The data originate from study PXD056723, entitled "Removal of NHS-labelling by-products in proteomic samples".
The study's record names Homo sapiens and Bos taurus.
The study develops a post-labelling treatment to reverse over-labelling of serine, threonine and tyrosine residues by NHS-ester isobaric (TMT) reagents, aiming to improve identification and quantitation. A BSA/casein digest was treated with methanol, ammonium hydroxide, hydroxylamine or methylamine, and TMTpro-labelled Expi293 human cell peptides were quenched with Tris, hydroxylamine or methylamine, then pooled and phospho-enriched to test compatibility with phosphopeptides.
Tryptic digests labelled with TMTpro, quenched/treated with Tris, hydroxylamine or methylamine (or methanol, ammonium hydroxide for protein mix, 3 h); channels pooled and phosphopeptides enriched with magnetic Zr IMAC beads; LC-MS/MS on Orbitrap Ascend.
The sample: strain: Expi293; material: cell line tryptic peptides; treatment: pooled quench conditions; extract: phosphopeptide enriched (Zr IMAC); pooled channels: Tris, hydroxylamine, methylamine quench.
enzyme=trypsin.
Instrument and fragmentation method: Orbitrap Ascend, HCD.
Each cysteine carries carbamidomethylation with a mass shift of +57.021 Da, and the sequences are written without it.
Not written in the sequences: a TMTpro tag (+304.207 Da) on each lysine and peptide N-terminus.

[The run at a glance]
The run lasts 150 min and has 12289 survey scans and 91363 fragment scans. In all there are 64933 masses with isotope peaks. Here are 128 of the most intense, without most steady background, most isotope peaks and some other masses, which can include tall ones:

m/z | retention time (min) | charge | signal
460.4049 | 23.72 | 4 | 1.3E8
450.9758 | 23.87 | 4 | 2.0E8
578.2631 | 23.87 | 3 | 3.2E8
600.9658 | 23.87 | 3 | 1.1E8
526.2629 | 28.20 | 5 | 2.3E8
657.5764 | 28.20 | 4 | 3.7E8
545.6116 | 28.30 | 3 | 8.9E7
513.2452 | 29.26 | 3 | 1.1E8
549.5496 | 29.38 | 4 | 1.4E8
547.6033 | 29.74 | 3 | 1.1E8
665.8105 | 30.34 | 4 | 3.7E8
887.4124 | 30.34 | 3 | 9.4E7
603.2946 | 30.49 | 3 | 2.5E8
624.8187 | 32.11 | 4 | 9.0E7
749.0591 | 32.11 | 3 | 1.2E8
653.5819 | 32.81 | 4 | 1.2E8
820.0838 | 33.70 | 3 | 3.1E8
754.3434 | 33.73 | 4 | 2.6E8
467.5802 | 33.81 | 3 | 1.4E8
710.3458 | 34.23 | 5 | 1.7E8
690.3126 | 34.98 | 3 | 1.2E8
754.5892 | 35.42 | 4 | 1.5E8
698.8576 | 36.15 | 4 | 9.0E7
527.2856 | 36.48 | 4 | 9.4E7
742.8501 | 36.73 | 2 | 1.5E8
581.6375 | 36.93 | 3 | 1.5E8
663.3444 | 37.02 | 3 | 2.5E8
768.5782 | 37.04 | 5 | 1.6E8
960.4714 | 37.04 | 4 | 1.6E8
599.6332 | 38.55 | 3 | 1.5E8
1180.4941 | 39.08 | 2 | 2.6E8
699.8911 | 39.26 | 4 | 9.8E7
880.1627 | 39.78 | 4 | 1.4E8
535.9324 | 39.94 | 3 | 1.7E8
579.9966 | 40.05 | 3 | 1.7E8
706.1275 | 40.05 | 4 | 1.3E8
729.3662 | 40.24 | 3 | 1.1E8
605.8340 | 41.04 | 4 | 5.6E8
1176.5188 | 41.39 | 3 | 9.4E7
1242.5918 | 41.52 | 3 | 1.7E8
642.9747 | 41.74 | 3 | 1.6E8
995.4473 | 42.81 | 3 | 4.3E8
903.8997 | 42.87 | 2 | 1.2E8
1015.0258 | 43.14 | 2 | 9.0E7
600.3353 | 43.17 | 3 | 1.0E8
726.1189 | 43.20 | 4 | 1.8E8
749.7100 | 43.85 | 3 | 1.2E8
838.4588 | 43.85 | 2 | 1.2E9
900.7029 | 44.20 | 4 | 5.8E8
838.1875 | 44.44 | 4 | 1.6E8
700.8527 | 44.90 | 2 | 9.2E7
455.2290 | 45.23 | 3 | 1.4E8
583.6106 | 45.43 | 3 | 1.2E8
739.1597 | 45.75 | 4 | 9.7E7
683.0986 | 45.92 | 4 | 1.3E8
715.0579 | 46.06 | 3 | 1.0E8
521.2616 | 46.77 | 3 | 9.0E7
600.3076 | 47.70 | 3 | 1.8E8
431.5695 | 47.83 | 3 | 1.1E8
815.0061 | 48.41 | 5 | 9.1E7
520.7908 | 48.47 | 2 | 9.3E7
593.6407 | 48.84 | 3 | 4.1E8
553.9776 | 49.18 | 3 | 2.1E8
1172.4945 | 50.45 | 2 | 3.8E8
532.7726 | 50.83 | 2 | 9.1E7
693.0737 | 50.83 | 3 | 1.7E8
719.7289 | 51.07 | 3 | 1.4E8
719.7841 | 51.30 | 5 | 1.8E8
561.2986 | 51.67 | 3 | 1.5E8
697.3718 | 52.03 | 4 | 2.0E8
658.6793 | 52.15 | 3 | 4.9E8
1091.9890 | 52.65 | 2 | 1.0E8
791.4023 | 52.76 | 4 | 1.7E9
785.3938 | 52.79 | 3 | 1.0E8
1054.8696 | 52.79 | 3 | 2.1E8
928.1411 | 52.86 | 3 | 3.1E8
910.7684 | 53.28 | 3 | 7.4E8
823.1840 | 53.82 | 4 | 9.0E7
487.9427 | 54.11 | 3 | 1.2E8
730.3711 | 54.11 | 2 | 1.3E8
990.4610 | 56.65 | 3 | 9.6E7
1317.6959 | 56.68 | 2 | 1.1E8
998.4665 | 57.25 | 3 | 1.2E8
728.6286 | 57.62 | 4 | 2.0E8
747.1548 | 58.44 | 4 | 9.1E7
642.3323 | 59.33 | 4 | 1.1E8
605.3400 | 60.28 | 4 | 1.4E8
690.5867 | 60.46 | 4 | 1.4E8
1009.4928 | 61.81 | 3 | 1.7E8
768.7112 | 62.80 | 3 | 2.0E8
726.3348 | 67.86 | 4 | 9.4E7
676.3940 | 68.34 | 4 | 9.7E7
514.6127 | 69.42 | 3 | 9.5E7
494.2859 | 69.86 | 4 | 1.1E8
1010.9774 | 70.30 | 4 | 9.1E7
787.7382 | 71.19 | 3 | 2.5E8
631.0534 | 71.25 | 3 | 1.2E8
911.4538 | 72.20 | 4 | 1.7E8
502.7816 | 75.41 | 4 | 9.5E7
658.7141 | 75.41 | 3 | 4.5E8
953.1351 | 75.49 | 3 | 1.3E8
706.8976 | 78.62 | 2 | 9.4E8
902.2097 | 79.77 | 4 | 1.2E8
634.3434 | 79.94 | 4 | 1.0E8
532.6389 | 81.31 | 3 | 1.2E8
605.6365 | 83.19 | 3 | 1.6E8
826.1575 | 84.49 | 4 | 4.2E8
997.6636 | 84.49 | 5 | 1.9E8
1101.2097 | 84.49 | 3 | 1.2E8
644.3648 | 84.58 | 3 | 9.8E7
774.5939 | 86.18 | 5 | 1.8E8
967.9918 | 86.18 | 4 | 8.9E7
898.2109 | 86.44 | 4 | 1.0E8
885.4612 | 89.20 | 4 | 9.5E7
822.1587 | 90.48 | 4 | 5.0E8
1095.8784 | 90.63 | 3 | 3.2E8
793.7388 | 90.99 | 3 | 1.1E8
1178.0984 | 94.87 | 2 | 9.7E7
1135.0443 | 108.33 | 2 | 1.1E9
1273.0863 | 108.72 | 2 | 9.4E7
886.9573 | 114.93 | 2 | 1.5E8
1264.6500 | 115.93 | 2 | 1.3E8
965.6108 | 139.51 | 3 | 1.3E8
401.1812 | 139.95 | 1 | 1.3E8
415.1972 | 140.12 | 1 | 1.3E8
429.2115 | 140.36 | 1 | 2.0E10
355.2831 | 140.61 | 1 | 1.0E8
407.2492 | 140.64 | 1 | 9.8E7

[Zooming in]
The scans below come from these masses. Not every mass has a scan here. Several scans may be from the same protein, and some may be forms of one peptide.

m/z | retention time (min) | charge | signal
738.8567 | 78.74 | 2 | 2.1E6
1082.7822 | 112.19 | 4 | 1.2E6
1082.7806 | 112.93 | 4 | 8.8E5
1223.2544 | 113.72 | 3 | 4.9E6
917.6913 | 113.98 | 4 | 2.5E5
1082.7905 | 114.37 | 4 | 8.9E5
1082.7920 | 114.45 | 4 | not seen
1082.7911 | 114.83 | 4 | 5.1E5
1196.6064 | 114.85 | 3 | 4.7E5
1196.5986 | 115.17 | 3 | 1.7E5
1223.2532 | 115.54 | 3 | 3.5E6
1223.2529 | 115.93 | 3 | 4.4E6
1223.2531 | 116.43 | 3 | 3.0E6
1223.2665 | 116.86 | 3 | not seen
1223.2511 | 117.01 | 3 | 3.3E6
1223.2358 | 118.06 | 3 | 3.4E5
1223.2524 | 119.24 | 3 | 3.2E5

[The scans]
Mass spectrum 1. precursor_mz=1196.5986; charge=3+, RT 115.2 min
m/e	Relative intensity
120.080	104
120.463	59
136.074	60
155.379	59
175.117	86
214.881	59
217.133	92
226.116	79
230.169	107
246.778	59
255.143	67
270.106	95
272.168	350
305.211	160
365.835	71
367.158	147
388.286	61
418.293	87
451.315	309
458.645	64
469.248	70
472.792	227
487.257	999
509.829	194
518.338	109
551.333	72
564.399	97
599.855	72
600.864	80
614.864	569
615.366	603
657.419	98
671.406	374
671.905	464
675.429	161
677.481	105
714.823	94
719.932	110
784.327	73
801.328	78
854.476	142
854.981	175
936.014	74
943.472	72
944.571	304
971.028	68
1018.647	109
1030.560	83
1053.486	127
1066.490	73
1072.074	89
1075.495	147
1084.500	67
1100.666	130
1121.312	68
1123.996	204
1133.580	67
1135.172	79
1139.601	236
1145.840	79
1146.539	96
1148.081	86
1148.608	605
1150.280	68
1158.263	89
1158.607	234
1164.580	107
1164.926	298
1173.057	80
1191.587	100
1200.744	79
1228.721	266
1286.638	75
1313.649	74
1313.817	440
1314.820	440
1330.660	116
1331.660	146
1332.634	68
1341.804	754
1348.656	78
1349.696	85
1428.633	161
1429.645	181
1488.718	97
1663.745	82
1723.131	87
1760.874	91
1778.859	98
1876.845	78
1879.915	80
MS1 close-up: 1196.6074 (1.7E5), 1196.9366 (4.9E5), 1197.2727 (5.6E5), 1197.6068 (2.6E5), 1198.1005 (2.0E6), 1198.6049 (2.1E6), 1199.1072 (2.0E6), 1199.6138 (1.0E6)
Putative peptide: RVVLGDGVQLPPGDYSTTPGGTLFSTT[+79.9663]PGGTR
P(correct): 55%
Other candidates: RVVLGDGVQLPPGDYSTTPGGTLFS[+79.9663]TTPGGTR 15%; RVVLGDGVQLPPGDYSTTPGGTLFST[+79.9663]TPGGTR 5%
Fragment assignments (best match): 175.12 y1 | 487.26 y5 | 1428.63 y14 | 714.82 y14 2+ | 1124.00 y22 2+ | 944.57 b6 | 472.79 b6 2+ | 1100.67 b8 | 1228.72 b9 | 614.86 b9 2+ | 1341.80 b10 | 671.41 b10 2+ | 719.93 b11 2+ | 854.48 b14 2+ | 936.01 b15 2+ | 469.25 y5-H2O | 1330.66 y14-H3PO4 | 1148.61 b20-H2O 2+ | 1313.82 a10 | 270.11 internal-PGD | 367.16 internal-PPGD | 120.08 imm(F) | 136.07 imm(Y) | 305.21 tag ion | 615.37 b9 2+ 13C | 671.91 b10 2+ 13C | 854.98 b14 2+ 13C | 1314.82 a10 13C | 1331.66 y14-H3PO4 13C | 1429.65 y14 13C

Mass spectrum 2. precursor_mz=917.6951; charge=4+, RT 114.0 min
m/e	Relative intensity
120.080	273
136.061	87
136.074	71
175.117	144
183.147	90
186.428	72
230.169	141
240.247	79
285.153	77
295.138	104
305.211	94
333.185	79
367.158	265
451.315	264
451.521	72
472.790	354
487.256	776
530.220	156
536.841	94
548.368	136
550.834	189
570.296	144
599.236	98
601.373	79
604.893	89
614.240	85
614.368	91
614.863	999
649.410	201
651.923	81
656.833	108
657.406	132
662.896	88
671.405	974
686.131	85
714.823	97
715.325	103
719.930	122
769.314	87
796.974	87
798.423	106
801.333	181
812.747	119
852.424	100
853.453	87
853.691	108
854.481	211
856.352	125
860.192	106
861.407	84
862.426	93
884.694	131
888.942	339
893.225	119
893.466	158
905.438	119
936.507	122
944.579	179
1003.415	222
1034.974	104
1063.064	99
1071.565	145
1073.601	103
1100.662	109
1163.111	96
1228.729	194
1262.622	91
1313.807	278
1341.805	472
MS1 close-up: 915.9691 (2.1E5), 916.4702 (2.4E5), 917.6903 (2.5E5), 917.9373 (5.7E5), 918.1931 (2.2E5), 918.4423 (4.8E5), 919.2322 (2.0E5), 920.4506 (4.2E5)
Putative peptide: RVVLGDGVQLPPGDYSTT[+79.9663]PGGTLFSTT[+79.9663]PGGTR
P(correct): 50%
Other candidates: RVVLGDGVQLPPGDYS[+79.9663]TTPGGTLFSTT[+79.9663]PGGTR 20%; RVVLGDGVQLPPGDYST[+79.9663]TPGGTLFSTT[+79.9663]PGGTR 10%
Fragment assignments (best match): 175.12 y1 | 333.19 y3 | 487.26 y5 | 769.31 y7 | 856.35 y8 | 1003.42 y9 | 714.82 y14 2+ | 944.58 b6 | 472.79 b6 2+ | 1100.66 b8 | 550.83 b8 2+ | 1228.73 b9 | 614.86 b9 2+ | 1341.81 b10 | 671.41 b10 2+ | 719.93 b11 2+ | 796.97 b13 2+ | 854.48 b14 2+ | 570.30 y6-H3PO4 | 905.44 y9-H3PO4 | 662.90 b10-NH3 2+ | 1071.57 b18-H3PO4 2+ | 1313.81 a10 | 285.15 internal-GVQ | 367.16 internal-PPGD | 530.22 internal-PPGDY | 120.08 imm(F) | 136.07 imm(Y) | 305.21 tag ion | 715.33 y14 2+ 13C

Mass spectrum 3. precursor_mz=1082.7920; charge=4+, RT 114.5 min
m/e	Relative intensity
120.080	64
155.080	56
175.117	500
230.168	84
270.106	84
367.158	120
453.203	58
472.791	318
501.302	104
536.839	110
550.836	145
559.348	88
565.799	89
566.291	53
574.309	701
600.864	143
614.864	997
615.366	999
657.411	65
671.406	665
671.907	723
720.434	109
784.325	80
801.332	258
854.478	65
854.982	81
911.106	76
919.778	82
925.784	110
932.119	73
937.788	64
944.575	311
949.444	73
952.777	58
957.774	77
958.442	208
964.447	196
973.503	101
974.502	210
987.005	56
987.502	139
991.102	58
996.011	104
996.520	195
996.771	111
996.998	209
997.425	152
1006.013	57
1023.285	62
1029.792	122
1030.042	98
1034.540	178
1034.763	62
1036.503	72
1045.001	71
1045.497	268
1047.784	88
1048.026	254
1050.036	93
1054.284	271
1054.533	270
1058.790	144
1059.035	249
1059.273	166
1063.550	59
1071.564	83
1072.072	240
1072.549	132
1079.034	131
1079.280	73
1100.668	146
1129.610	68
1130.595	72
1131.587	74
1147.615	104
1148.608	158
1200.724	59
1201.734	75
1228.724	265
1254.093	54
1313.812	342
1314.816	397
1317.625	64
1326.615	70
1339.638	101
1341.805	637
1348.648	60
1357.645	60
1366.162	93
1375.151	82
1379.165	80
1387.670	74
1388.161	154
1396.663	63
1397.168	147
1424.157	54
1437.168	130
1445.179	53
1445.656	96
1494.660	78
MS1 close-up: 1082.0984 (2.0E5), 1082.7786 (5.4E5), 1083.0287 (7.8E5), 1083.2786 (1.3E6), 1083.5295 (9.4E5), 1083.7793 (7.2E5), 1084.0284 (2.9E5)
Putative peptide: RVVLGDGVQLPPGDYSTT[+79.9663]PGGTLFSTT[+79.9663]PGGTRIIYDR
P(correct): 50%
Other candidates: RVVLGDGVQLPPGDYSTT[+79.9663]PGGTLFS[+79.9663]TTPGGTRIIYDR 10%; RVVLGDGVQLPPGDYS[+79.9663]TTPGGTLFSTT[+79.9663]PGGTRIIYDR 10%
Fragment assignments (best match): 175.12 y1 | 453.20 y3 | 566.29 y4 | 1147.62 y10 | 574.31 y10 2+ | 1045.00 y19 2+ | 944.58 b6 | 472.79 b6 2+ | 501.30 b7 2+ | 1100.67 b8 | 550.84 b8 2+ | 1228.72 b9 | 614.86 b9 2+ | 1341.81 b10 | 671.41 b10 2+ | 854.48 b14 2+ | 1030.04 b17 2+ | 1129.61 y10-H2O | 565.80 y10-NH3 2+ | 996.01 y19-H3PO4 2+ | 1071.56 b18-H3PO4 2+ | 1148.61 b20-H3PO4 2+ | 1200.72 a9 | 1313.81 a10 | 270.11 internal-PGD | 367.16 internal-PPGD | 120.08 imm(F) | 615.37 b9 2+ 13C | 671.91 b10 2+ 13C | 854.98 b14 2+ 13C | 996.52 y19-H3PO4 2+ 13C | 1201.73 a9 13C | 1314.82 a10 13C

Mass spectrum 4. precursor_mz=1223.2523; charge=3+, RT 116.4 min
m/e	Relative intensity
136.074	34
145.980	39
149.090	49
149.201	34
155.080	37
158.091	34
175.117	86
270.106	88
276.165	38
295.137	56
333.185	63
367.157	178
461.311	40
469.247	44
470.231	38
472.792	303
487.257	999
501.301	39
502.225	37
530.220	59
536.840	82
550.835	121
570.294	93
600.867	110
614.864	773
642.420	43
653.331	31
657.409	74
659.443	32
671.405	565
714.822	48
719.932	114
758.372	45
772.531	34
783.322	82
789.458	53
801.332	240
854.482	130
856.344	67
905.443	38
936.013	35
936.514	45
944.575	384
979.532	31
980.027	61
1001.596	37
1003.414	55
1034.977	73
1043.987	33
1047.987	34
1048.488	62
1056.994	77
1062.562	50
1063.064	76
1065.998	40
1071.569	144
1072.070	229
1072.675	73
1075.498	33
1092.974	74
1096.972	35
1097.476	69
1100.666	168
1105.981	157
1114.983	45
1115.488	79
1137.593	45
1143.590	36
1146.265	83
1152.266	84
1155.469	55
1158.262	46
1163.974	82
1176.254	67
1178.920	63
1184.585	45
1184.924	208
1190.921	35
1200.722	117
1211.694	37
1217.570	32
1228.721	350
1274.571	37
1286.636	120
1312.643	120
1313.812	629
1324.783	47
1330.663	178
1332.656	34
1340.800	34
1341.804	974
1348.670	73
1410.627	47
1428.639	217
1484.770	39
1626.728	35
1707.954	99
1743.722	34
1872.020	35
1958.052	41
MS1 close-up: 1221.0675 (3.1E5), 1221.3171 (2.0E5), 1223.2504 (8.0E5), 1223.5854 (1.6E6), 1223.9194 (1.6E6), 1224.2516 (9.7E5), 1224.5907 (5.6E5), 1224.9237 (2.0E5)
Putative peptide: RVVLGDGVQLPPGDYSTT[+79.9663]PGGTLFSTT[+79.9663]PGGTR
P(correct): 90%
Other candidates: none
Fragment assignments: 175.12 y1 | 276.17 y2 | 333.19 y3 | 487.26 y5 | 856.34 y8 | 1003.41 y9 | 1274.57 y12 | 1428.64 y14 | 714.82 y14 2+ | 1163.97 y22 2+ | 461.31 b1 | 659.44 b3 | 772.53 b4 | 944.58 b6 | 472.79 b6 2+ | 1001.60 b7 | 501.30 b7 2+ | 1100.67 b8 | 550.84 b8 2+ | 1228.72 b9 | 614.86 b9 2+ | 1341.80 b10 | 671.41 b10 2+ | 719.93 b11 2+ | 1707.95 b14 | 854.48 b14 2+ | 936.01 b15 2+ | 1958.05 b16 | 979.53 b16 2+ | 158.09 y1-NH3 | 469.25 y5-H2O | 470.23 y5-NH3 | 570.29 y6-H3PO4 | 758.37 y8-H3PO4 | 905.44 y9-H3PO4 | 1330.66 y14-H3PO4 | 1410.63 y14-H2O | 1114.98 y22-H3PO4 2+ | 1155.47 y22-NH3 2+ | 642.42 b3-NH3 | 1211.69 b9-NH3 | 1324.78 b10-NH3 | 1071.57 b18-H3PO4 2+ | 1072.68 a8 | 1200.72 a9 | 1313.81 a10 | 1217.57 prec-NH3 3+ | 155.08 internal-PG | 270.11 internal-PGD | 367.16 internal-PPGD | 530.22 internal-PPGDY | 136.07 imm(Y) | 936.51 b15 2+ 13C | 980.03 b16 2+ 13C | 1072.07 b18-H3PO4 2+ 13C | 1115.49 y22-H3PO4 2+ 13C

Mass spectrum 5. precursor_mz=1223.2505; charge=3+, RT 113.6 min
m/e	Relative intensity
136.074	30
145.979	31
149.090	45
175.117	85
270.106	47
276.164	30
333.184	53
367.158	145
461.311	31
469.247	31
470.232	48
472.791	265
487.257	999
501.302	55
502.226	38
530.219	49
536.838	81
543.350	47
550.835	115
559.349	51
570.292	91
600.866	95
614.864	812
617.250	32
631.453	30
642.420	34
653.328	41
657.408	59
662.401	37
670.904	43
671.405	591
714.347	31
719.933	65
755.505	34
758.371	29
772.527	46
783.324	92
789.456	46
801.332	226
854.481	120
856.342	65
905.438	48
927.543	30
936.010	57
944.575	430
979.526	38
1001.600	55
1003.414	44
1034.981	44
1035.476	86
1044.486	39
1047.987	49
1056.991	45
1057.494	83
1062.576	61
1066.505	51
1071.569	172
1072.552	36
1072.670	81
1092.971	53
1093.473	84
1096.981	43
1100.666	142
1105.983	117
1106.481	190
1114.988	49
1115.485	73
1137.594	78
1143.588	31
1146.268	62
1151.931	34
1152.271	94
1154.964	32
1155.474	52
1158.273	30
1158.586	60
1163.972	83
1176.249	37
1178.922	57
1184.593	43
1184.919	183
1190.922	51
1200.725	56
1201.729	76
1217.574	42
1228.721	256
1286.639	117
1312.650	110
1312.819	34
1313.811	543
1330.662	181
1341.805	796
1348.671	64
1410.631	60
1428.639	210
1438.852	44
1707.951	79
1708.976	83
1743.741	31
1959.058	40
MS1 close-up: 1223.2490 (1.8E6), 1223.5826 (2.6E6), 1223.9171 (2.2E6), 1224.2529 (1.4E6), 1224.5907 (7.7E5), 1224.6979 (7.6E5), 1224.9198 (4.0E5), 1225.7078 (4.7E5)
Same precursor as scan 4, but 3 min earlier. Shared peaks include scan 4's y1, y2, y3, y5, y8, y9, y14 and y22 2+.
Putative peptide: RVVLGDGVQLPPGDYSTT[+79.9663]PGGTLFSTT[+79.9663]PGGTR
P(correct): 90%
Other candidates: RVVLGDGVQLPPGDYST[+79.9663]TPGGTLFSTT[+79.9663]PGGTR 5%
Fragment assignments (best match): 175.12 y1 | 276.16 y2 | 333.18 y3 | 487.26 y5 | 856.34 y8 | 1003.41 y9 | 1428.64 y14 | 1163.97 y22 2+ | 461.31 b1 | 772.53 b4 | 944.58 b6 | 472.79 b6 2+ | 1001.60 b7 | 501.30 b7 2+ | 1100.67 b8 | 550.84 b8 2+ | 1228.72 b9 | 614.86 b9 2+ | 1341.81 b10 | 671.41 b10 2+ | 1438.85 b11 | 719.93 b11 2+ | 1707.95 b14 | 854.48 b14 2+ | 936.01 b15 2+ | 979.53 b16 2+ | 469.25 y5-H2O | 470.23 y5-NH3 | 570.29 y6-H3PO4 | 758.37 y8-H3PO4 | 905.44 y9-H3PO4 | 1330.66 y14-H3PO4 | 1410.63 y14-H2O | 1114.99 y22-H3PO4 2+ | 1154.96 y22-H2O 2+ | 543.35 b2-NH3 | 642.42 b3-NH3 | 755.51 b4-NH3 | 927.54 b6-NH3 | 662.40 b10-H2O 2+ | 1071.57 b18-H3PO4 2+ | 631.45 a3 | 1072.67 a8 | 1200.73 a9 | 1313.81 a10 | 1217.57 prec-NH3 3+ | 270.11 internal-PGD | 367.16 internal-PPGD | 530.22 internal-PPGDY | 617.25 internal-PPGDYS | 136.07 imm(Y) | 1115.49 y22-H3PO4 2+ 13C | 1155.47 y22-H2O 2+ 13C | 1201.73 a9 13C

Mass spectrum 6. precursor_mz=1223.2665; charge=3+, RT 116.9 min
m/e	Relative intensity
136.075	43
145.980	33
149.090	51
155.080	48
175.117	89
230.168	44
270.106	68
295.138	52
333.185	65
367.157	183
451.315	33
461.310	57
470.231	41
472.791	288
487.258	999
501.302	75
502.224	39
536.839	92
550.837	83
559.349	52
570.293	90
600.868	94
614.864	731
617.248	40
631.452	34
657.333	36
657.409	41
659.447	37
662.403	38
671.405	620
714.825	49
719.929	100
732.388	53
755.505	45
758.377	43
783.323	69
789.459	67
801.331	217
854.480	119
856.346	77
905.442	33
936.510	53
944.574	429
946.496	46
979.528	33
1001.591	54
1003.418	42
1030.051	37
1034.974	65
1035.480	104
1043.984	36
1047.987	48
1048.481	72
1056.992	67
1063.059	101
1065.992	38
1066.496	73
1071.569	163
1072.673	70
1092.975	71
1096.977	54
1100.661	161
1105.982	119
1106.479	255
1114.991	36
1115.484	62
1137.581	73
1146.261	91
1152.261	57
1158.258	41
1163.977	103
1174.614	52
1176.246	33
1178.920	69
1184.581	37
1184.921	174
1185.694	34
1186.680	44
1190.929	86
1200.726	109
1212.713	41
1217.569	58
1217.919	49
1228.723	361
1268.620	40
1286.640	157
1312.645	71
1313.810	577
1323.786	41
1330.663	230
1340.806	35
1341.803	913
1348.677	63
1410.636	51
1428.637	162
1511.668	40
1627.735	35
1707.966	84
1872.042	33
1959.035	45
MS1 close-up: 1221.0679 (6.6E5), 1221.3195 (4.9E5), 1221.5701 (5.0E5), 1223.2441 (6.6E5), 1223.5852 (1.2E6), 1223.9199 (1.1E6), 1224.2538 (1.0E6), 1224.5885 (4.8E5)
The same precursor as scan 4 and at about the same time. Shared peaks include scan 4's y1, y3, y5, y8, y9, y14, y14 2+ and y22 2+.
Putative peptide: RVVLGDGVQLPPGDYSTT[+79.9663]PGGTLFSTT[+79.9663]PGGTR
P(correct): 85%
Other candidates: none
Fragment assignments: 175.12 y1 | 333.19 y3 | 487.26 y5 | 856.35 y8 | 1003.42 y9 | 1428.64 y14 | 714.83 y14 2+ | 1163.98 y22 2+ | 461.31 b1 | 659.45 b3 | 944.57 b6 | 472.79 b6 2+ | 1001.59 b7 | 501.30 b7 2+ | 1100.66 b8 | 550.84 b8 2+ | 1228.72 b9 | 614.86 b9 2+ | 1341.80 b10 | 671.41 b10 2+ | 719.93 b11 2+ | 1707.97 b14 | 854.48 b14 2+ | 979.53 b16 2+ | 1030.05 b17 2+ | 470.23 y5-NH3 | 570.29 y6-H3PO4 | 758.38 y8-H3PO4 | 905.44 y9-H3PO4 | 1330.66 y14-H3PO4 | 1410.64 y14-H2O | 1511.67 y15-H3PO4 | 1114.99 y22-H3PO4 2+ | 755.51 b4-NH3 | 1323.79 b10-H2O | 662.40 b10-H2O 2+ | 1071.57 b18-H3PO4 2+ | 631.45 a3 | 1072.67 a8 | 1200.73 a9 | 1313.81 a10 | 1217.57 prec-NH3 3+ | 155.08 internal-PG | 270.11 internal-PGD | 367.16 internal-PPGD | 617.25 internal-PPGDYS | 136.08 imm(Y) | 1115.48 y22-H3PO4 2+ 13C

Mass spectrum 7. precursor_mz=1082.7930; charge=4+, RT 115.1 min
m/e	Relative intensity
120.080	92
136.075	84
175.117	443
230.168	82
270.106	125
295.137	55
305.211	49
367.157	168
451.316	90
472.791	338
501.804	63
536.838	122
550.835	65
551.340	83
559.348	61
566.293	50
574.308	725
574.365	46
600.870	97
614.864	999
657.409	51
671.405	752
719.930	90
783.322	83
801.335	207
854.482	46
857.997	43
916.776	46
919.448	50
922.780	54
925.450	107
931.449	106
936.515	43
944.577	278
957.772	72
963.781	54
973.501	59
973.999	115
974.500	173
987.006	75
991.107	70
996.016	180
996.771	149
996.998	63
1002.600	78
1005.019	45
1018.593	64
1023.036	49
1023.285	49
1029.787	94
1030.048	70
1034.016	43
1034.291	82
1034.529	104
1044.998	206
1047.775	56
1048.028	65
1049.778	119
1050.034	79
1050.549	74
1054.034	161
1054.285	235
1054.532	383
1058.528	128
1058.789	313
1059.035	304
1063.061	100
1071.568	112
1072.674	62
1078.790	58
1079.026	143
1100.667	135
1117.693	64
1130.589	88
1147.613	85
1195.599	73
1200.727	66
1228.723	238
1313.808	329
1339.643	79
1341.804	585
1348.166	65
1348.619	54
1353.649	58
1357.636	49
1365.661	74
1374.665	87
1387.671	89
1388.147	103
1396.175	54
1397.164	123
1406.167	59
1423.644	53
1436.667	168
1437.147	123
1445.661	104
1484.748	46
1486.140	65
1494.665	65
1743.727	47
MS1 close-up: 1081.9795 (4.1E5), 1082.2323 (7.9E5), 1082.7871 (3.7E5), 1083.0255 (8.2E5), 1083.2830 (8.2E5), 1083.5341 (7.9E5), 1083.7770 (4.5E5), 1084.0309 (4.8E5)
Relative to scan 6, this peptide measures about 660.37 Da heavier. Recurring here: scan 6's b9, b9 2+, b10, b10 2+, b11 2+, b14 2+, b17 2+ and y1. Shifted by that mass, divided by the ion's charge: that scan's y5 to 1147.61 (y10 here), y14 2+ to 1045.00 (y19 2+ here).
Putative peptide: RVVLGDGVQLPPGDYSTT[+79.9663]PGGTLFSTT[+79.9663]PGGTRIIYDR
P(correct): 60%
Other candidates: RVVLGDGVQLPPGDYSTT[+79.9663]PGGTLFS[+79.9663]TTPGGTRIIYDR 10%; RVVLGDGVQLPPGDYSTT[+79.9663]PGGT[+79.9663]LFSTTPGGTRIIYDR 5%
Fragment assignments (best match): 175.12 y1 | 566.29 y4 | 936.52 y7 | 1050.55 y9 | 1147.61 y10 | 574.31 y10 2+ | 1045.00 y19 2+ | 944.58 b6 | 472.79 b6 2+ | 1100.67 b8 | 550.84 b8 2+ | 1228.72 b9 | 614.86 b9 2+ | 1341.80 b10 | 671.41 b10 2+ | 719.93 b11 2+ | 854.48 b14 2+ | 1030.05 b17 2+ | 1130.59 y10-NH3 | 996.02 y19-H3PO4 2+ | 1071.57 b18-H3PO4 2+ | 1072.67 a8 | 1200.73 a9 | 1313.81 a10 | 270.11 internal-PGD | 367.16 internal-PPGD | 120.08 imm(F) | 136.08 imm(Y) | 305.21 tag ion | 551.34 b8 2+ 13C

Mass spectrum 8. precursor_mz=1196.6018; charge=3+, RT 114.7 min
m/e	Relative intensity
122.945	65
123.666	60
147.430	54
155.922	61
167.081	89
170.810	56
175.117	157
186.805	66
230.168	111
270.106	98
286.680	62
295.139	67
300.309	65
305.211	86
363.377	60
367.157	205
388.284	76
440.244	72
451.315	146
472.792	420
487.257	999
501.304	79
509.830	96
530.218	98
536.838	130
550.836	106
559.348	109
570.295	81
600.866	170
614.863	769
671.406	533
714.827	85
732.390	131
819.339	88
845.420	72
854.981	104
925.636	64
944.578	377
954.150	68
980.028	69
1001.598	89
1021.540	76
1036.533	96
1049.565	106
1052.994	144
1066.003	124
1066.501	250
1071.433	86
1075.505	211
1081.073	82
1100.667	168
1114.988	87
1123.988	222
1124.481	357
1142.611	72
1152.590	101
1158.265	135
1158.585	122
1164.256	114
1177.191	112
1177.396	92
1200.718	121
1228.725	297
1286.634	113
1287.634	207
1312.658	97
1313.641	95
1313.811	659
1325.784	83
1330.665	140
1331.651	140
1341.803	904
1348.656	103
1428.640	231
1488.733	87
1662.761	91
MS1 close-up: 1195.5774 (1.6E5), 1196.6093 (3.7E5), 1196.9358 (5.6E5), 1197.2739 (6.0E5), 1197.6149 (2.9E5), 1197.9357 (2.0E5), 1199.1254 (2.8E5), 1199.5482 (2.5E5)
Putative peptide: RVVLGDGVQLPPGDYSTTPGGTLFSTT[+79.9663]PGGTR
P(correct): 30%
Other candidates: RVVLGDGVQLPPGDYSTTPGGT[+79.9663]LFSTTPGGTR 20%; RVVLGDGVQLPPGDYSTT[+79.9663]PGGTLFSTTPGGTR 15%; RVVLGDGVQLPPGDYS[+79.9663]TTPGGTLFSTTPGGTR 10%
Fragment assignments (best match): 175.12 y1 | 487.26 y5 | 1428.64 y14 | 714.83 y14 2+ | 1123.99 y22 2+ | 944.58 b6 | 472.79 b6 2+ | 1001.60 b7 | 501.30 b7 2+ | 1100.67 b8 | 550.84 b8 2+ | 1228.73 b9 | 614.86 b9 2+ | 1341.80 b10 | 671.41 b10 2+ | 570.30 y6-H3PO4 | 1330.67 y14-H3PO4 | 1114.99 y22-H2O 2+ | 1021.54 b17-NH3 2+ | 1313.81 a10 | 270.11 internal-PGD | 367.16 internal-PPGD | 530.22 internal-PPGDY | 305.21 tag ion | 1124.48 y22 2+ 13C

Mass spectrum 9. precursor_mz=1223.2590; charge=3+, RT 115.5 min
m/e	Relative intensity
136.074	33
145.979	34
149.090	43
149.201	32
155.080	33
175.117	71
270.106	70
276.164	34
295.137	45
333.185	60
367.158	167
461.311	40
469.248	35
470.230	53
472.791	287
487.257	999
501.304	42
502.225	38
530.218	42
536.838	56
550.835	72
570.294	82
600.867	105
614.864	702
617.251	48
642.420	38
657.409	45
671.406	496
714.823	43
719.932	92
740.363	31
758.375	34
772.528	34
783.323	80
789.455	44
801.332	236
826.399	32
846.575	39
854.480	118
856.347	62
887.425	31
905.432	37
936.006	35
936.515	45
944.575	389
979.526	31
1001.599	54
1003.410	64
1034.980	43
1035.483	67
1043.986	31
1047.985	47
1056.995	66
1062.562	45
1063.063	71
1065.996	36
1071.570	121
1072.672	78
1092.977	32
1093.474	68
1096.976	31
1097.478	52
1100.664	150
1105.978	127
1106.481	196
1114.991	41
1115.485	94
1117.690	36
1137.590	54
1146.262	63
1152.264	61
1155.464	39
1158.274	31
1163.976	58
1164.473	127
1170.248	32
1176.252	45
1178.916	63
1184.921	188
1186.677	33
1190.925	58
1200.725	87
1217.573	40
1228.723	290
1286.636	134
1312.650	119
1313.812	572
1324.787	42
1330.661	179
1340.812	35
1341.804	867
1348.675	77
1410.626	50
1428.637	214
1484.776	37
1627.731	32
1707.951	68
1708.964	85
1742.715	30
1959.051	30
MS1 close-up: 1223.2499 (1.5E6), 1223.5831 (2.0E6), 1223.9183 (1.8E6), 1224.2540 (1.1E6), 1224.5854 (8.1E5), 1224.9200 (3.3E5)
The same precursor as scan 4. Shared peaks include scan 4's y2, y3, y5, y8, y9, y14, y14 2+ and y22 2+.
Putative peptide: RVVLGDGVQLPPGDYSTT[+79.9663]PGGTLFSTT[+79.9663]PGGTR
P(correct): 90%
Other candidates: none
Fragment assignments: 175.12 y1 | 276.16 y2 | 333.19 y3 | 487.26 y5 | 856.35 y8 | 1003.41 y9 | 1428.64 y14 | 714.82 y14 2+ | 1163.98 y22 2+ | 461.31 b1 | 772.53 b4 | 944.58 b6 | 472.79 b6 2+ | 1001.60 b7 | 501.30 b7 2+ | 1100.66 b8 | 550.84 b8 2+ | 1228.72 b9 | 614.86 b9 2+ | 1341.80 b10 | 671.41 b10 2+ | 719.93 b11 2+ | 1707.95 b14 | 854.48 b14 2+ | 936.01 b15 2+ | 979.53 b16 2+ | 469.25 y5-H2O | 470.23 y5-NH3 | 570.29 y6-H3PO4 | 758.38 y8-H3PO4 | 905.43 y9-H3PO4 | 1330.66 y14-H3PO4 | 1410.63 y14-H2O | 1114.99 y22-H3PO4 2+ | 1155.46 y22-NH3 2+ | 642.42 b3-NH3 | 1324.79 b10-NH3 | 1071.57 b18-H3PO4 2+ | 1072.67 a8 | 1200.73 a9 | 1313.81 a10 | 1217.57 prec-NH3 3+ | 155.08 internal-PG | 270.11 internal-PGD | 367.16 internal-PPGD | 530.22 internal-PPGDY | 617.25 internal-PPGDYS | 136.07 imm(Y) | 936.52 b15 2+ 13C | 1115.49 y22-H3PO4 2+ 13C | 1164.47 y22 2+ 13C | 1708.96 b14 13C

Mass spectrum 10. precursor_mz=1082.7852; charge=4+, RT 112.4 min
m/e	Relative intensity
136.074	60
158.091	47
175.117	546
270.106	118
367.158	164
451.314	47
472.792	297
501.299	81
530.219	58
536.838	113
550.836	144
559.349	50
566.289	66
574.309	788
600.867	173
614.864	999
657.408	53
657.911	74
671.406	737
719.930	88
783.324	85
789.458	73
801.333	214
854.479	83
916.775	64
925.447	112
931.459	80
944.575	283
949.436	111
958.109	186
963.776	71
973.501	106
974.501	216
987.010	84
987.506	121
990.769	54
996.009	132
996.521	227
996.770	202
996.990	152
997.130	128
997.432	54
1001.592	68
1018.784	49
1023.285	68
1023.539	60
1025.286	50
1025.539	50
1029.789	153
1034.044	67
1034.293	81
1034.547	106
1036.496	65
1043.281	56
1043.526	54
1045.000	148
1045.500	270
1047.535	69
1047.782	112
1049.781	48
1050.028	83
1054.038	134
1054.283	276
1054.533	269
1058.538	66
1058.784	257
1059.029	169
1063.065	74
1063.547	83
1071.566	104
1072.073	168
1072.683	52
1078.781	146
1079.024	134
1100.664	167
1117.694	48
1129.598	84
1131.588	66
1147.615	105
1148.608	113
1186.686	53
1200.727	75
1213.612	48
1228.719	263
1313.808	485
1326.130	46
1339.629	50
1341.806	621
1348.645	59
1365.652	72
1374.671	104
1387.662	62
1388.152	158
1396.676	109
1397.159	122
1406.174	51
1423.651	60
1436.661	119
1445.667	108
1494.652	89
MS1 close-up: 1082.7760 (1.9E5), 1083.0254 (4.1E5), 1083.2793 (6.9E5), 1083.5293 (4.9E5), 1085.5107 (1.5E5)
Compared with scan 6, the neutral mass is about 660.33 Da heavier. Recurring here: scan 6's b8 2+, b9, b9 2+, b10, b10 2+, b11 2+, b14 2+ and y1. Shifted by that mass, divided by the ion's charge: that scan's y5 to 1147.62 (y10 here), y14 2+ to 1045.00 (y19 2+ here).
Putative peptide: RVVLGDGVQLPPGDYSTT[+79.9663]PGGTLFSTT[+79.9663]PGGTRIIYDR
P(correct): 55%
Other candidates: RVVLGDGVQLPPGDYSTT[+79.9663]PGGTLFS[+79.9663]TTPGGTRIIYDR 10%; RVVLGDGVQLPPGDYS[+79.9663]TTPGGTLFSTT[+79.9663]PGGTRIIYDR 5%
Fragment assignments (best match): 175.12 y1 | 566.29 y4 | 1147.62 y10 | 574.31 y10 2+ | 1045.00 y19 2+ | 944.58 b6 | 472.79 b6 2+ | 1001.59 b7 | 501.30 b7 2+ | 1100.66 b8 | 550.84 b8 2+ | 1228.72 b9 | 614.86 b9 2+ | 1341.81 b10 | 671.41 b10 2+ | 719.93 b11 2+ | 854.48 b14 2+ | 158.09 y1-NH3 | 1129.60 y10-H2O | 996.01 y19-H3PO4 2+ | 1036.50 y19-NH3 2+ | 1071.57 b18-H3PO4 2+ | 1148.61 b20-H3PO4 2+ | 1200.73 a9 | 1313.81 a10 | 270.11 internal-PGD | 367.16 internal-PPGD | 530.22 internal-PPGDY | 136.07 imm(Y) | 1045.50 y19 2+ 13C | 1072.07 b18-H3PO4 2+ 13C

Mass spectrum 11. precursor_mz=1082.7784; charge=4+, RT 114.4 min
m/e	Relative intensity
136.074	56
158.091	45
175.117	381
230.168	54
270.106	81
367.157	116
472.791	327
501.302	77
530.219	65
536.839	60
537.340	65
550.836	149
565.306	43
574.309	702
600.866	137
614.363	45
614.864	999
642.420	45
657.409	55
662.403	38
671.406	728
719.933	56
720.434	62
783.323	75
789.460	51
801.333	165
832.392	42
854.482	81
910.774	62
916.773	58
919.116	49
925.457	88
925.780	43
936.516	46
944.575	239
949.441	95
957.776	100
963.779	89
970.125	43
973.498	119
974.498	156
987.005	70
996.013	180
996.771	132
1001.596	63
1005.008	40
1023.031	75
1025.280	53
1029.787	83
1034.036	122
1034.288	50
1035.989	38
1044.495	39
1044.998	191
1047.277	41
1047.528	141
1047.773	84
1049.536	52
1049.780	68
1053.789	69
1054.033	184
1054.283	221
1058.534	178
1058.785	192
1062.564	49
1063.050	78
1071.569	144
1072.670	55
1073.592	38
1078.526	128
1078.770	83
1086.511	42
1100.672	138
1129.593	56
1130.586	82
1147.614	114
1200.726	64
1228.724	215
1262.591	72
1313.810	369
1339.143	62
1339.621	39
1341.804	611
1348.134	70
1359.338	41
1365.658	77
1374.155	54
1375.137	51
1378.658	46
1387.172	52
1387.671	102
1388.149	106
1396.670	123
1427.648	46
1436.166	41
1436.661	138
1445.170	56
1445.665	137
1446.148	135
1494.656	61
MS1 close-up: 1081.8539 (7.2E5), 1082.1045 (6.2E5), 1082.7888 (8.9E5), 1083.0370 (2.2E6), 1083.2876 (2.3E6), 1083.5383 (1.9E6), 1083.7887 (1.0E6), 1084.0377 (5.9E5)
Relative to scan 6, the neutral mass is about 660.31 Da heavier. Shared peaks include that scan's b8 2+, b9, b9 2+, b10, b10 2+, b11 2+, b14 2+ and y1. Moved by the same mass, divided by the ion's charge: that scan's y14 2+ to 1045.00 (y19 2+ here).
Putative peptide: RVVLGDGVQLPPGDYSTT[+79.9663]PGGTLFSTT[+79.9663]PGGTRIIYDR
P(correct): 65%
Other candidates: RVVLGDGVQLPPGDYSTT[+79.9663]PGGTLFS[+79.9663]TTPGGTRIIYDR 10%
Fragment assignments (best match): 175.12 y1 | 936.52 y7 | 1147.61 y10 | 574.31 y10 2+ | 832.39 y14 2+ | 1045.00 y19 2+ | 944.58 b6 | 472.79 b6 2+ | 1001.60 b7 | 501.30 b7 2+ | 1100.67 b8 | 550.84 b8 2+ | 1228.72 b9 | 614.86 b9 2+ | 1341.80 b10 | 671.41 b10 2+ | 719.93 b11 2+ | 854.48 b14 2+ | 158.09 y1-NH3 | 1129.59 y10-H2O | 1130.59 y10-NH3 | 565.31 y10-H2O 2+ | 996.01 y19-H3PO4 2+ | 1035.99 y19-H2O 2+ | 1086.51 y20-H3PO4 2+ | 1445.17 y27-H3PO4 2+ | 642.42 b3-NH3 | 662.40 b10-H2O 2+ | 1071.57 b18-H3PO4 2+ | 1072.67 a8 | 1200.73 a9 | 1313.81 a10 | 1078.53 prec-NH3 4+ | 270.11 internal-PGD | 367.16 internal-PPGD | 530.22 internal-PPGDY | 136.07 imm(Y) | 720.43 b11 2+ 13C | 1078.77 prec-NH3 4+ 13C | 1445.67 y27-H3PO4 2+ 13C

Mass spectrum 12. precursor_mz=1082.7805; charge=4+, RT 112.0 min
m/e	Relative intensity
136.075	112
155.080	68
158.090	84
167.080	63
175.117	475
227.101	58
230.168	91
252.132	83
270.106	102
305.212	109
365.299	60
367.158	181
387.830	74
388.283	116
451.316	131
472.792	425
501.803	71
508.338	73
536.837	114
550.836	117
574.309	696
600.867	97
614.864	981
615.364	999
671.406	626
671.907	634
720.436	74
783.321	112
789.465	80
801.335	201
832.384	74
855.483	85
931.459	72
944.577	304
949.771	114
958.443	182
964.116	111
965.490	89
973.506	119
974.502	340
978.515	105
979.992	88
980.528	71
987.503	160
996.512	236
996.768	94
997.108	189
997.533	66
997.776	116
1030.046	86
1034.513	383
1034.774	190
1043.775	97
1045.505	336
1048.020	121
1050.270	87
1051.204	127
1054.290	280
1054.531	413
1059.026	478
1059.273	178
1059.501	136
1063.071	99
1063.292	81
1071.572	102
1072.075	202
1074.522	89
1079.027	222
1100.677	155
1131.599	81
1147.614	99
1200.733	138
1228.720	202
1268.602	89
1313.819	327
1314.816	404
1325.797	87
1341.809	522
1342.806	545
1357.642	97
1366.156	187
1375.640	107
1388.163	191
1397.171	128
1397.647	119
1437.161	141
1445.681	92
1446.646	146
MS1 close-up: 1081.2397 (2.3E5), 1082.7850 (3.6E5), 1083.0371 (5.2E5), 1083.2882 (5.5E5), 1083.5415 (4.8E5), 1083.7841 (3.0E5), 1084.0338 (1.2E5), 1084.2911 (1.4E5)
Putative peptide: RVVLGDGVQLPPGDYSTT[+79.9663]PGGTLFSTT[+79.9663]PGGTRIIYDR
P(correct): 30%
Other candidates: RVVLGDGVQLPPGDYS[+79.9663]TTPGGTLFSTT[+79.9663]PGGTRIIYDR 10%; RVVLGDGVQLPPGDYSTT[+79.9663]PGGTLFS[+79.9663]TTPGGTRIIYDR 10%
Fragment assignments (best match): 175.12 y1 | 1147.61 y10 | 574.31 y10 2+ | 832.38 y14 2+ | 944.58 b6 | 472.79 b6 2+ | 550.84 b8 2+ | 1228.72 b9 | 614.86 b9 2+ | 1341.81 b10 | 671.41 b10 2+ | 1030.05 b17 2+ | 158.09 y1-NH3 | 1071.57 b18-H3PO4 2+ | 1200.73 a9 | 1313.82 a10 | 252.13 internal-PPG | 270.11 internal-PGD | 367.16 internal-PPGD | 136.08 imm(Y) | 305.21 tag ion | 615.36 b9 2+ 13C | 671.91 b10 2+ 13C | 1072.08 b18-H3PO4 2+ 13C | 1314.82 a10 13C | 1342.81 b10 13C

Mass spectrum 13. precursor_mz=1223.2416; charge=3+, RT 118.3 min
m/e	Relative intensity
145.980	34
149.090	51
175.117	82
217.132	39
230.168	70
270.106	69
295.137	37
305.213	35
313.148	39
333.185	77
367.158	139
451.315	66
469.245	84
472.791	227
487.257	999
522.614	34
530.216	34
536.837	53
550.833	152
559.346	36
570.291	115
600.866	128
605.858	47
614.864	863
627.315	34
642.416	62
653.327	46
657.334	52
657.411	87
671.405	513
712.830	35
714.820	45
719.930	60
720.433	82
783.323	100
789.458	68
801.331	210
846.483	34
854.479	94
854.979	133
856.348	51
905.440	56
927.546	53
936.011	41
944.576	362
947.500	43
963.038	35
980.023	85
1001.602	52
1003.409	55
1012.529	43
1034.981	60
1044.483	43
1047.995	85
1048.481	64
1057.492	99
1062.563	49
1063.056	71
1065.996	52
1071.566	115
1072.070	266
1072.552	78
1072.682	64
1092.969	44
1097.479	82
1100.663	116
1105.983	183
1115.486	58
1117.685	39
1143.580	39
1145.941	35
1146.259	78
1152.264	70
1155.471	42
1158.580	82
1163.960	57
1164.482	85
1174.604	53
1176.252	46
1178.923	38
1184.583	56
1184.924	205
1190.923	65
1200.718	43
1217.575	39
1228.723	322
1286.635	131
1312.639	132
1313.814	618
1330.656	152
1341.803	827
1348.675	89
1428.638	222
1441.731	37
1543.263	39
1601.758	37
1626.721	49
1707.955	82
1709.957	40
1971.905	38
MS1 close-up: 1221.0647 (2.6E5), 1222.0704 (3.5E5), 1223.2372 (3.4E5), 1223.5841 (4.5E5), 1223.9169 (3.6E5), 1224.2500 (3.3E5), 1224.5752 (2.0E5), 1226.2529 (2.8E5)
The same precursor as scan 5, but 5 min later. The peaks in common include that scan's b14 2+, b15 2+, y1, y3, y5, y8, y9 and y14.
Putative peptide: RVVLGDGVQLPPGDYSTT[+79.9663]PGGTLFSTT[+79.9663]PGGTR
P(correct): 70%
Other candidates: RVVLGDGVQLPPGDYS[+79.9663]TTPGGTLFSTT[+79.9663]PGGTR 20%; RVVLGDGVQLPPGDYST[+79.9663]TPGGTLFSTT[+79.9663]PGGTR 5%
Fragment assignments (best match): 175.12 y1 | 333.19 y3 | 487.26 y5 | 856.35 y8 | 1003.41 y9 | 1428.64 y14 | 714.82 y14 2+ | 944.58 b6 | 472.79 b6 2+ | 1001.60 b7 | 1100.66 b8 | 550.83 b8 2+ | 1228.72 b9 | 614.86 b9 2+ | 1341.80 b10 | 671.41 b10 2+ | 719.93 b11 2+ | 1707.96 b14 | 854.48 b14 2+ | 936.01 b15 2+ | 469.25 y5-H2O | 570.29 y6-H3PO4 | 905.44 y9-H3PO4 | 1330.66 y14-H3PO4 | 642.42 b3-NH3 | 927.55 b6-NH3 | 605.86 b9-H2O 2+ | 1071.57 b18-H3PO4 2+ | 1200.72 a9 | 1313.81 a10 | 1217.58 prec-NH3 3+ | 270.11 internal-PGD | 313.15 internal-PGGT | 367.16 internal-PPGD | 530.22 internal-PPGDY | 305.21 tag ion | 720.43 b11 2+ 13C | 854.98 b14 2+ 13C | 1072.07 b18-H3PO4 2+ 13C

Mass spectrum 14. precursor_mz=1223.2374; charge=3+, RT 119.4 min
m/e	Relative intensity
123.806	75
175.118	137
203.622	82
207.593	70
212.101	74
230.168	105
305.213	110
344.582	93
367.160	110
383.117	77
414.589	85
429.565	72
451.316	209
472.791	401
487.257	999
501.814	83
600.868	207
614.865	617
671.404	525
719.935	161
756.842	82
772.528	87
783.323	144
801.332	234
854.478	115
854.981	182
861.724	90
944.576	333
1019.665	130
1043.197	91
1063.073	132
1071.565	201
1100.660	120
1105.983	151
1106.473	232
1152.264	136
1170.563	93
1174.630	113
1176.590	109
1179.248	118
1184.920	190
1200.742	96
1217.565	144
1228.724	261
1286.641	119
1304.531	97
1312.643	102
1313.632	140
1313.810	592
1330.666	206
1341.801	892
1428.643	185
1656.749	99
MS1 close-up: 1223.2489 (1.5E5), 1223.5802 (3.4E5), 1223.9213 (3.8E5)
Putative peptide: RVVLGDGVQLPPGDYSTT[+79.9663]PGGTLFSTT[+79.9663]PGGTR
P(correct): 40%
Other candidates: RVVLGDGVQLPPGDYSTT[+79.9663]PGGTLFS[+79.9663]TTPGGTR 20%; RVVLGDGVQLPPGDYS[+79.9663]TTPGGTLFSTT[+79.9663]PGGTR 5%; RVVLGDGVQLPPGDYSTT[+79.9663]PGGTLFST[+79.9663]TPGGTR 5%
Fragment assignments (best match): 175.12 y1 | 487.26 y5 | 1428.64 y14 | 772.53 b4 | 944.58 b6 | 472.79 b6 2+ | 1100.66 b8 | 1228.72 b9 | 614.87 b9 2+ | 1341.80 b10 | 671.40 b10 2+ | 719.94 b11 2+ | 854.48 b14 2+ | 1176.59 y12-H3PO4 | 1330.67 y14-H3PO4 | 1071.57 b18-H3PO4 2+ | 1313.81 a10 | 212.10 internal-PGG | 367.16 internal-PPGD | 305.21 tag ion | 854.98 b14 2+ 13C

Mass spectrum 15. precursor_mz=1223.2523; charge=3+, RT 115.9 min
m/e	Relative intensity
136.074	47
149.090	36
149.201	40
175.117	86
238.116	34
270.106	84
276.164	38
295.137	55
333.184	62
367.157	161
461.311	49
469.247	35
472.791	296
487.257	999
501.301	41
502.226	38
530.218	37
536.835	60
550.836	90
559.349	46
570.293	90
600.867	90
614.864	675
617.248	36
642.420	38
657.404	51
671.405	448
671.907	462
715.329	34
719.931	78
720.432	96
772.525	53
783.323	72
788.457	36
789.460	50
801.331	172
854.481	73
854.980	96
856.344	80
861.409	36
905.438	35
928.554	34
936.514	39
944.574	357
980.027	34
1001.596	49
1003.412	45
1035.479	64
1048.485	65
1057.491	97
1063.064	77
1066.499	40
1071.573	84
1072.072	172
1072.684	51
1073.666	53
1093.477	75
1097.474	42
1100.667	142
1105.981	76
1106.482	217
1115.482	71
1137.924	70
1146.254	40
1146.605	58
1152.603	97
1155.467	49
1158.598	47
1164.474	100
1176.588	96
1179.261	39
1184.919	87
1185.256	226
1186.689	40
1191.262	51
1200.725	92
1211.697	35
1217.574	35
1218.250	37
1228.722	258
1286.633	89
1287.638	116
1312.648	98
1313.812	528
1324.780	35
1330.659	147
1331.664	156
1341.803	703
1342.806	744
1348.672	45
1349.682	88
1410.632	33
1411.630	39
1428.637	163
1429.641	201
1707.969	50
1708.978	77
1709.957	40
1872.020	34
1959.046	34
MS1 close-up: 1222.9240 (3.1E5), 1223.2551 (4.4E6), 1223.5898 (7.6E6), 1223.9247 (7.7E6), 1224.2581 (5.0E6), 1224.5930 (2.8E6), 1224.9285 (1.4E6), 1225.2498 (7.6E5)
Same precursor as scan 4 and at about the same time. The peaks in common include scan 4's b14 2+, y1, y2, y3, y5, y8, y9 and y14.
Putative peptide: RVVLGDGVQLPPGDYSTT[+79.9663]PGGTLFSTT[+79.9663]PGGTR
P(correct): 60%
Other candidates: RVVLGDGVQLPPGDYS[+79.9663]TTPGGTLFSTT[+79.9663]PGGTR 25%; RVVLGDGVQLPPGDYST[+79.9663]TPGGTLFSTT[+79.9663]PGGTR 5%
Fragment assignments (best match): 175.12 y1 | 276.16 y2 | 333.18 y3 | 487.26 y5 | 856.34 y8 | 1003.41 y9 | 1428.64 y14 | 461.31 b1 | 772.53 b4 | 944.57 b6 | 472.79 b6 2+ | 1001.60 b7 | 501.30 b7 2+ | 1100.67 b8 | 550.84 b8 2+ | 1228.72 b9 | 614.86 b9 2+ | 1341.80 b10 | 671.41 b10 2+ | 719.93 b11 2+ | 1707.97 b14 | 854.48 b14 2+ | 469.25 y5-H2O | 570.29 y6-H3PO4 | 905.44 y9-H3PO4 | 1176.59 y12-H3PO4 | 1330.66 y14-H3PO4 | 1410.63 y14-H2O | 1155.47 y22-NH3 2+ | 642.42 b3-NH3 | 1211.70 b9-NH3 | 1324.78 b10-NH3 | 788.46 b13-NH3 2+ | 1071.57 b18-H3PO4 2+ | 1200.73 a9 | 1313.81 a10 | 1217.57 prec-NH3 3+ | 270.11 internal-PGD | 367.16 internal-PPGD | 530.22 internal-PPGDY | 617.25 internal-PPGDYS | 136.07 imm(Y) | 671.91 b10 2+ 13C | 720.43 b11 2+ 13C | 854.98 b14 2+ 13C | 1072.07 b18-H3PO4 2+ 13C | 1331.66 y14-H3PO4 13C | 1342.81 b10 13C | 1411.63 y14-H2O 13C | 1429.64 y14 13C | 1708.98 b14 13C

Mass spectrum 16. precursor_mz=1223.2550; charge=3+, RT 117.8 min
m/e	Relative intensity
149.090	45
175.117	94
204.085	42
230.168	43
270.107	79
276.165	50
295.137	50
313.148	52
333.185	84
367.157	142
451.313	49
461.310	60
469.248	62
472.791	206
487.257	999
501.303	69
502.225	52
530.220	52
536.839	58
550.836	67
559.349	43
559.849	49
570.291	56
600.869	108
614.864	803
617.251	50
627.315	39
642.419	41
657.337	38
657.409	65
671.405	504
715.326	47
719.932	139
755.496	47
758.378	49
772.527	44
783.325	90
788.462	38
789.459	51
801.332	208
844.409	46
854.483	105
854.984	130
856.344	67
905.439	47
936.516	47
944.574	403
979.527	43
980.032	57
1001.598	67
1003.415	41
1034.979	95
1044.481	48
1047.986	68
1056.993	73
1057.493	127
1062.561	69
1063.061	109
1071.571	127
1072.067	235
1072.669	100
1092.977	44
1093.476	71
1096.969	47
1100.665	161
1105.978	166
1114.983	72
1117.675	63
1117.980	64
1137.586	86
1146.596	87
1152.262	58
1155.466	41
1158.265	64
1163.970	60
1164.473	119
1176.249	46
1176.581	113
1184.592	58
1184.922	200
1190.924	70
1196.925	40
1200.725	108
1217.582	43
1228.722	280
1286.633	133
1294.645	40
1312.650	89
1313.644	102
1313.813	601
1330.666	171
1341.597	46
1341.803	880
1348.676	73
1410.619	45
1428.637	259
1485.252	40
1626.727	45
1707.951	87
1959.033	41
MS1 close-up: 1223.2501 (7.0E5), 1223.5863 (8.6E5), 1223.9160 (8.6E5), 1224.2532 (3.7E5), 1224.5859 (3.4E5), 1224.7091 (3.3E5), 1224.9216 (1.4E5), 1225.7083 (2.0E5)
Same precursor as scan 4. The peaks in common include that scan's y1, y2, y3, y5, y8, y9, y14 and y22 2+.
Putative peptide: RVVLGDGVQLPPGDYSTT[+79.9663]PGGTLFSTT[+79.9663]PGGTR
P(correct): 90%
Other candidates: none
Fragment assignments: 175.12 y1 | 276.17 y2 | 333.19 y3 | 487.26 y5 | 856.34 y8 | 1003.42 y9 | 1428.64 y14 | 1163.97 y22 2+ | 461.31 b1 | 772.53 b4 | 944.57 b6 | 472.79 b6 2+ | 1001.60 b7 | 501.30 b7 2+ | 1100.67 b8 | 550.84 b8 2+ | 1228.72 b9 | 614.86 b9 2+ | 1341.80 b10 | 671.41 b10 2+ | 719.93 b11 2+ | 1707.95 b14 | 854.48 b14 2+ | 979.53 b16 2+ | 469.25 y5-H2O | 570.29 y6-H3PO4 | 758.38 y8-H3PO4 | 905.44 y9-H3PO4 | 1176.58 y12-H3PO4 | 1330.67 y14-H3PO4 | 1410.62 y14-H2O | 1114.98 y22-H3PO4 2+ | 1155.47 y22-NH3 2+ | 642.42 b3-NH3 | 755.50 b4-NH3 | 788.46 b13-NH3 2+ | 1071.57 b18-H3PO4 2+ | 1072.67 a8 | 1200.73 a9 | 1313.81 a10 | 1217.58 prec-NH3 3+ | 270.11 internal-PGD | 313.15 internal-PGGT | 367.16 internal-PPGD | 530.22 internal-PPGDY | 617.25 internal-PPGDYS | 854.98 b14 2+ 13C | 980.03 b16 2+ 13C | 1072.07 b18-H3PO4 2+ 13C | 1164.47 y22 2+ 13C

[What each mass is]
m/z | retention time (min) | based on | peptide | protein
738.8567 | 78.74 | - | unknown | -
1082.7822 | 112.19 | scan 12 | RVVLGDGVQLPPGDYSTT[+79.9663]PGGTLFSTT[+79.9663]PGGTRIIYDR (only a guess) | EIF4EBP1, if the peptide is right
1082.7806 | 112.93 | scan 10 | RVVLGDGVQLPPGDYSTT[+79.9663]PGGTLFSTT[+79.9663]PGGTRIIYDR (uncertain) | EIF4EBP1, if the peptide is right
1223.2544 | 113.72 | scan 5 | RVVLGDGVQLPPGDYSTT[+79.9663]PGGTLFSTT[+79.9663]PGGTR (site uncertain) | EIF4EBP1
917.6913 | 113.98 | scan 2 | RVVLGDGVQLPPGDYSTT[+79.9663]PGGTLFSTT[+79.9663]PGGTR (site uncertain) | EIF4EBP1
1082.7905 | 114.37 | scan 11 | RVVLGDGVQLPPGDYSTT[+79.9663]PGGTLFSTT[+79.9663]PGGTRIIYDR (uncertain) | EIF4EBP1, if the peptide is right
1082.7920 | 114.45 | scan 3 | RVVLGDGVQLPPGDYSTT[+79.9663]PGGTLFSTT[+79.9663]PGGTRIIYDR (only a guess) | EIF4EBP1, if the peptide is right
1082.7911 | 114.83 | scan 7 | RVVLGDGVQLPPGDYSTT[+79.9663]PGGTLFSTT[+79.9663]PGGTRIIYDR (uncertain) | EIF4EBP1, if the peptide is right
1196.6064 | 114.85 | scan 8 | RVVLGDGVQLPPGDYSTTPGGTLFSTT[+79.9663]PGGTR (only a guess) | EIF4EBP1, if the peptide is right
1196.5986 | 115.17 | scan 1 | RVVLGDGVQLPPGDYSTTPGGTLFSTT[+79.9663]PGGTR (uncertain) | EIF4EBP1, if the peptide is right
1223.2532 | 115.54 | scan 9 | RVVLGDGVQLPPGDYSTT[+79.9663]PGGTLFSTT[+79.9663]PGGTR | EIF4EBP1
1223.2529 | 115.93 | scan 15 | RVVLGDGVQLPPGDYSTT[+79.9663]PGGTLFSTT[+79.9663]PGGTR (site uncertain) | EIF4EBP1
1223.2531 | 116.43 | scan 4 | RVVLGDGVQLPPGDYSTT[+79.9663]PGGTLFSTT[+79.9663]PGGTR | EIF4EBP1
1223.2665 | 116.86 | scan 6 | RVVLGDGVQLPPGDYSTT[+79.9663]PGGTLFSTT[+79.9663]PGGTR | EIF4EBP1
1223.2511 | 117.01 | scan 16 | RVVLGDGVQLPPGDYSTT[+79.9663]PGGTLFSTT[+79.9663]PGGTR | EIF4EBP1
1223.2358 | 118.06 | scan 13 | RVVLGDGVQLPPGDYSTT[+79.9663]PGGTLFSTT[+79.9663]PGGTR (site uncertain) | EIF4EBP1
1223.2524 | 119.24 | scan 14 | RVVLGDGVQLPPGDYSTT[+79.9663]PGGTLFSTT[+79.9663]PGGTR (only a guess) | EIF4EBP1, if the peptide is right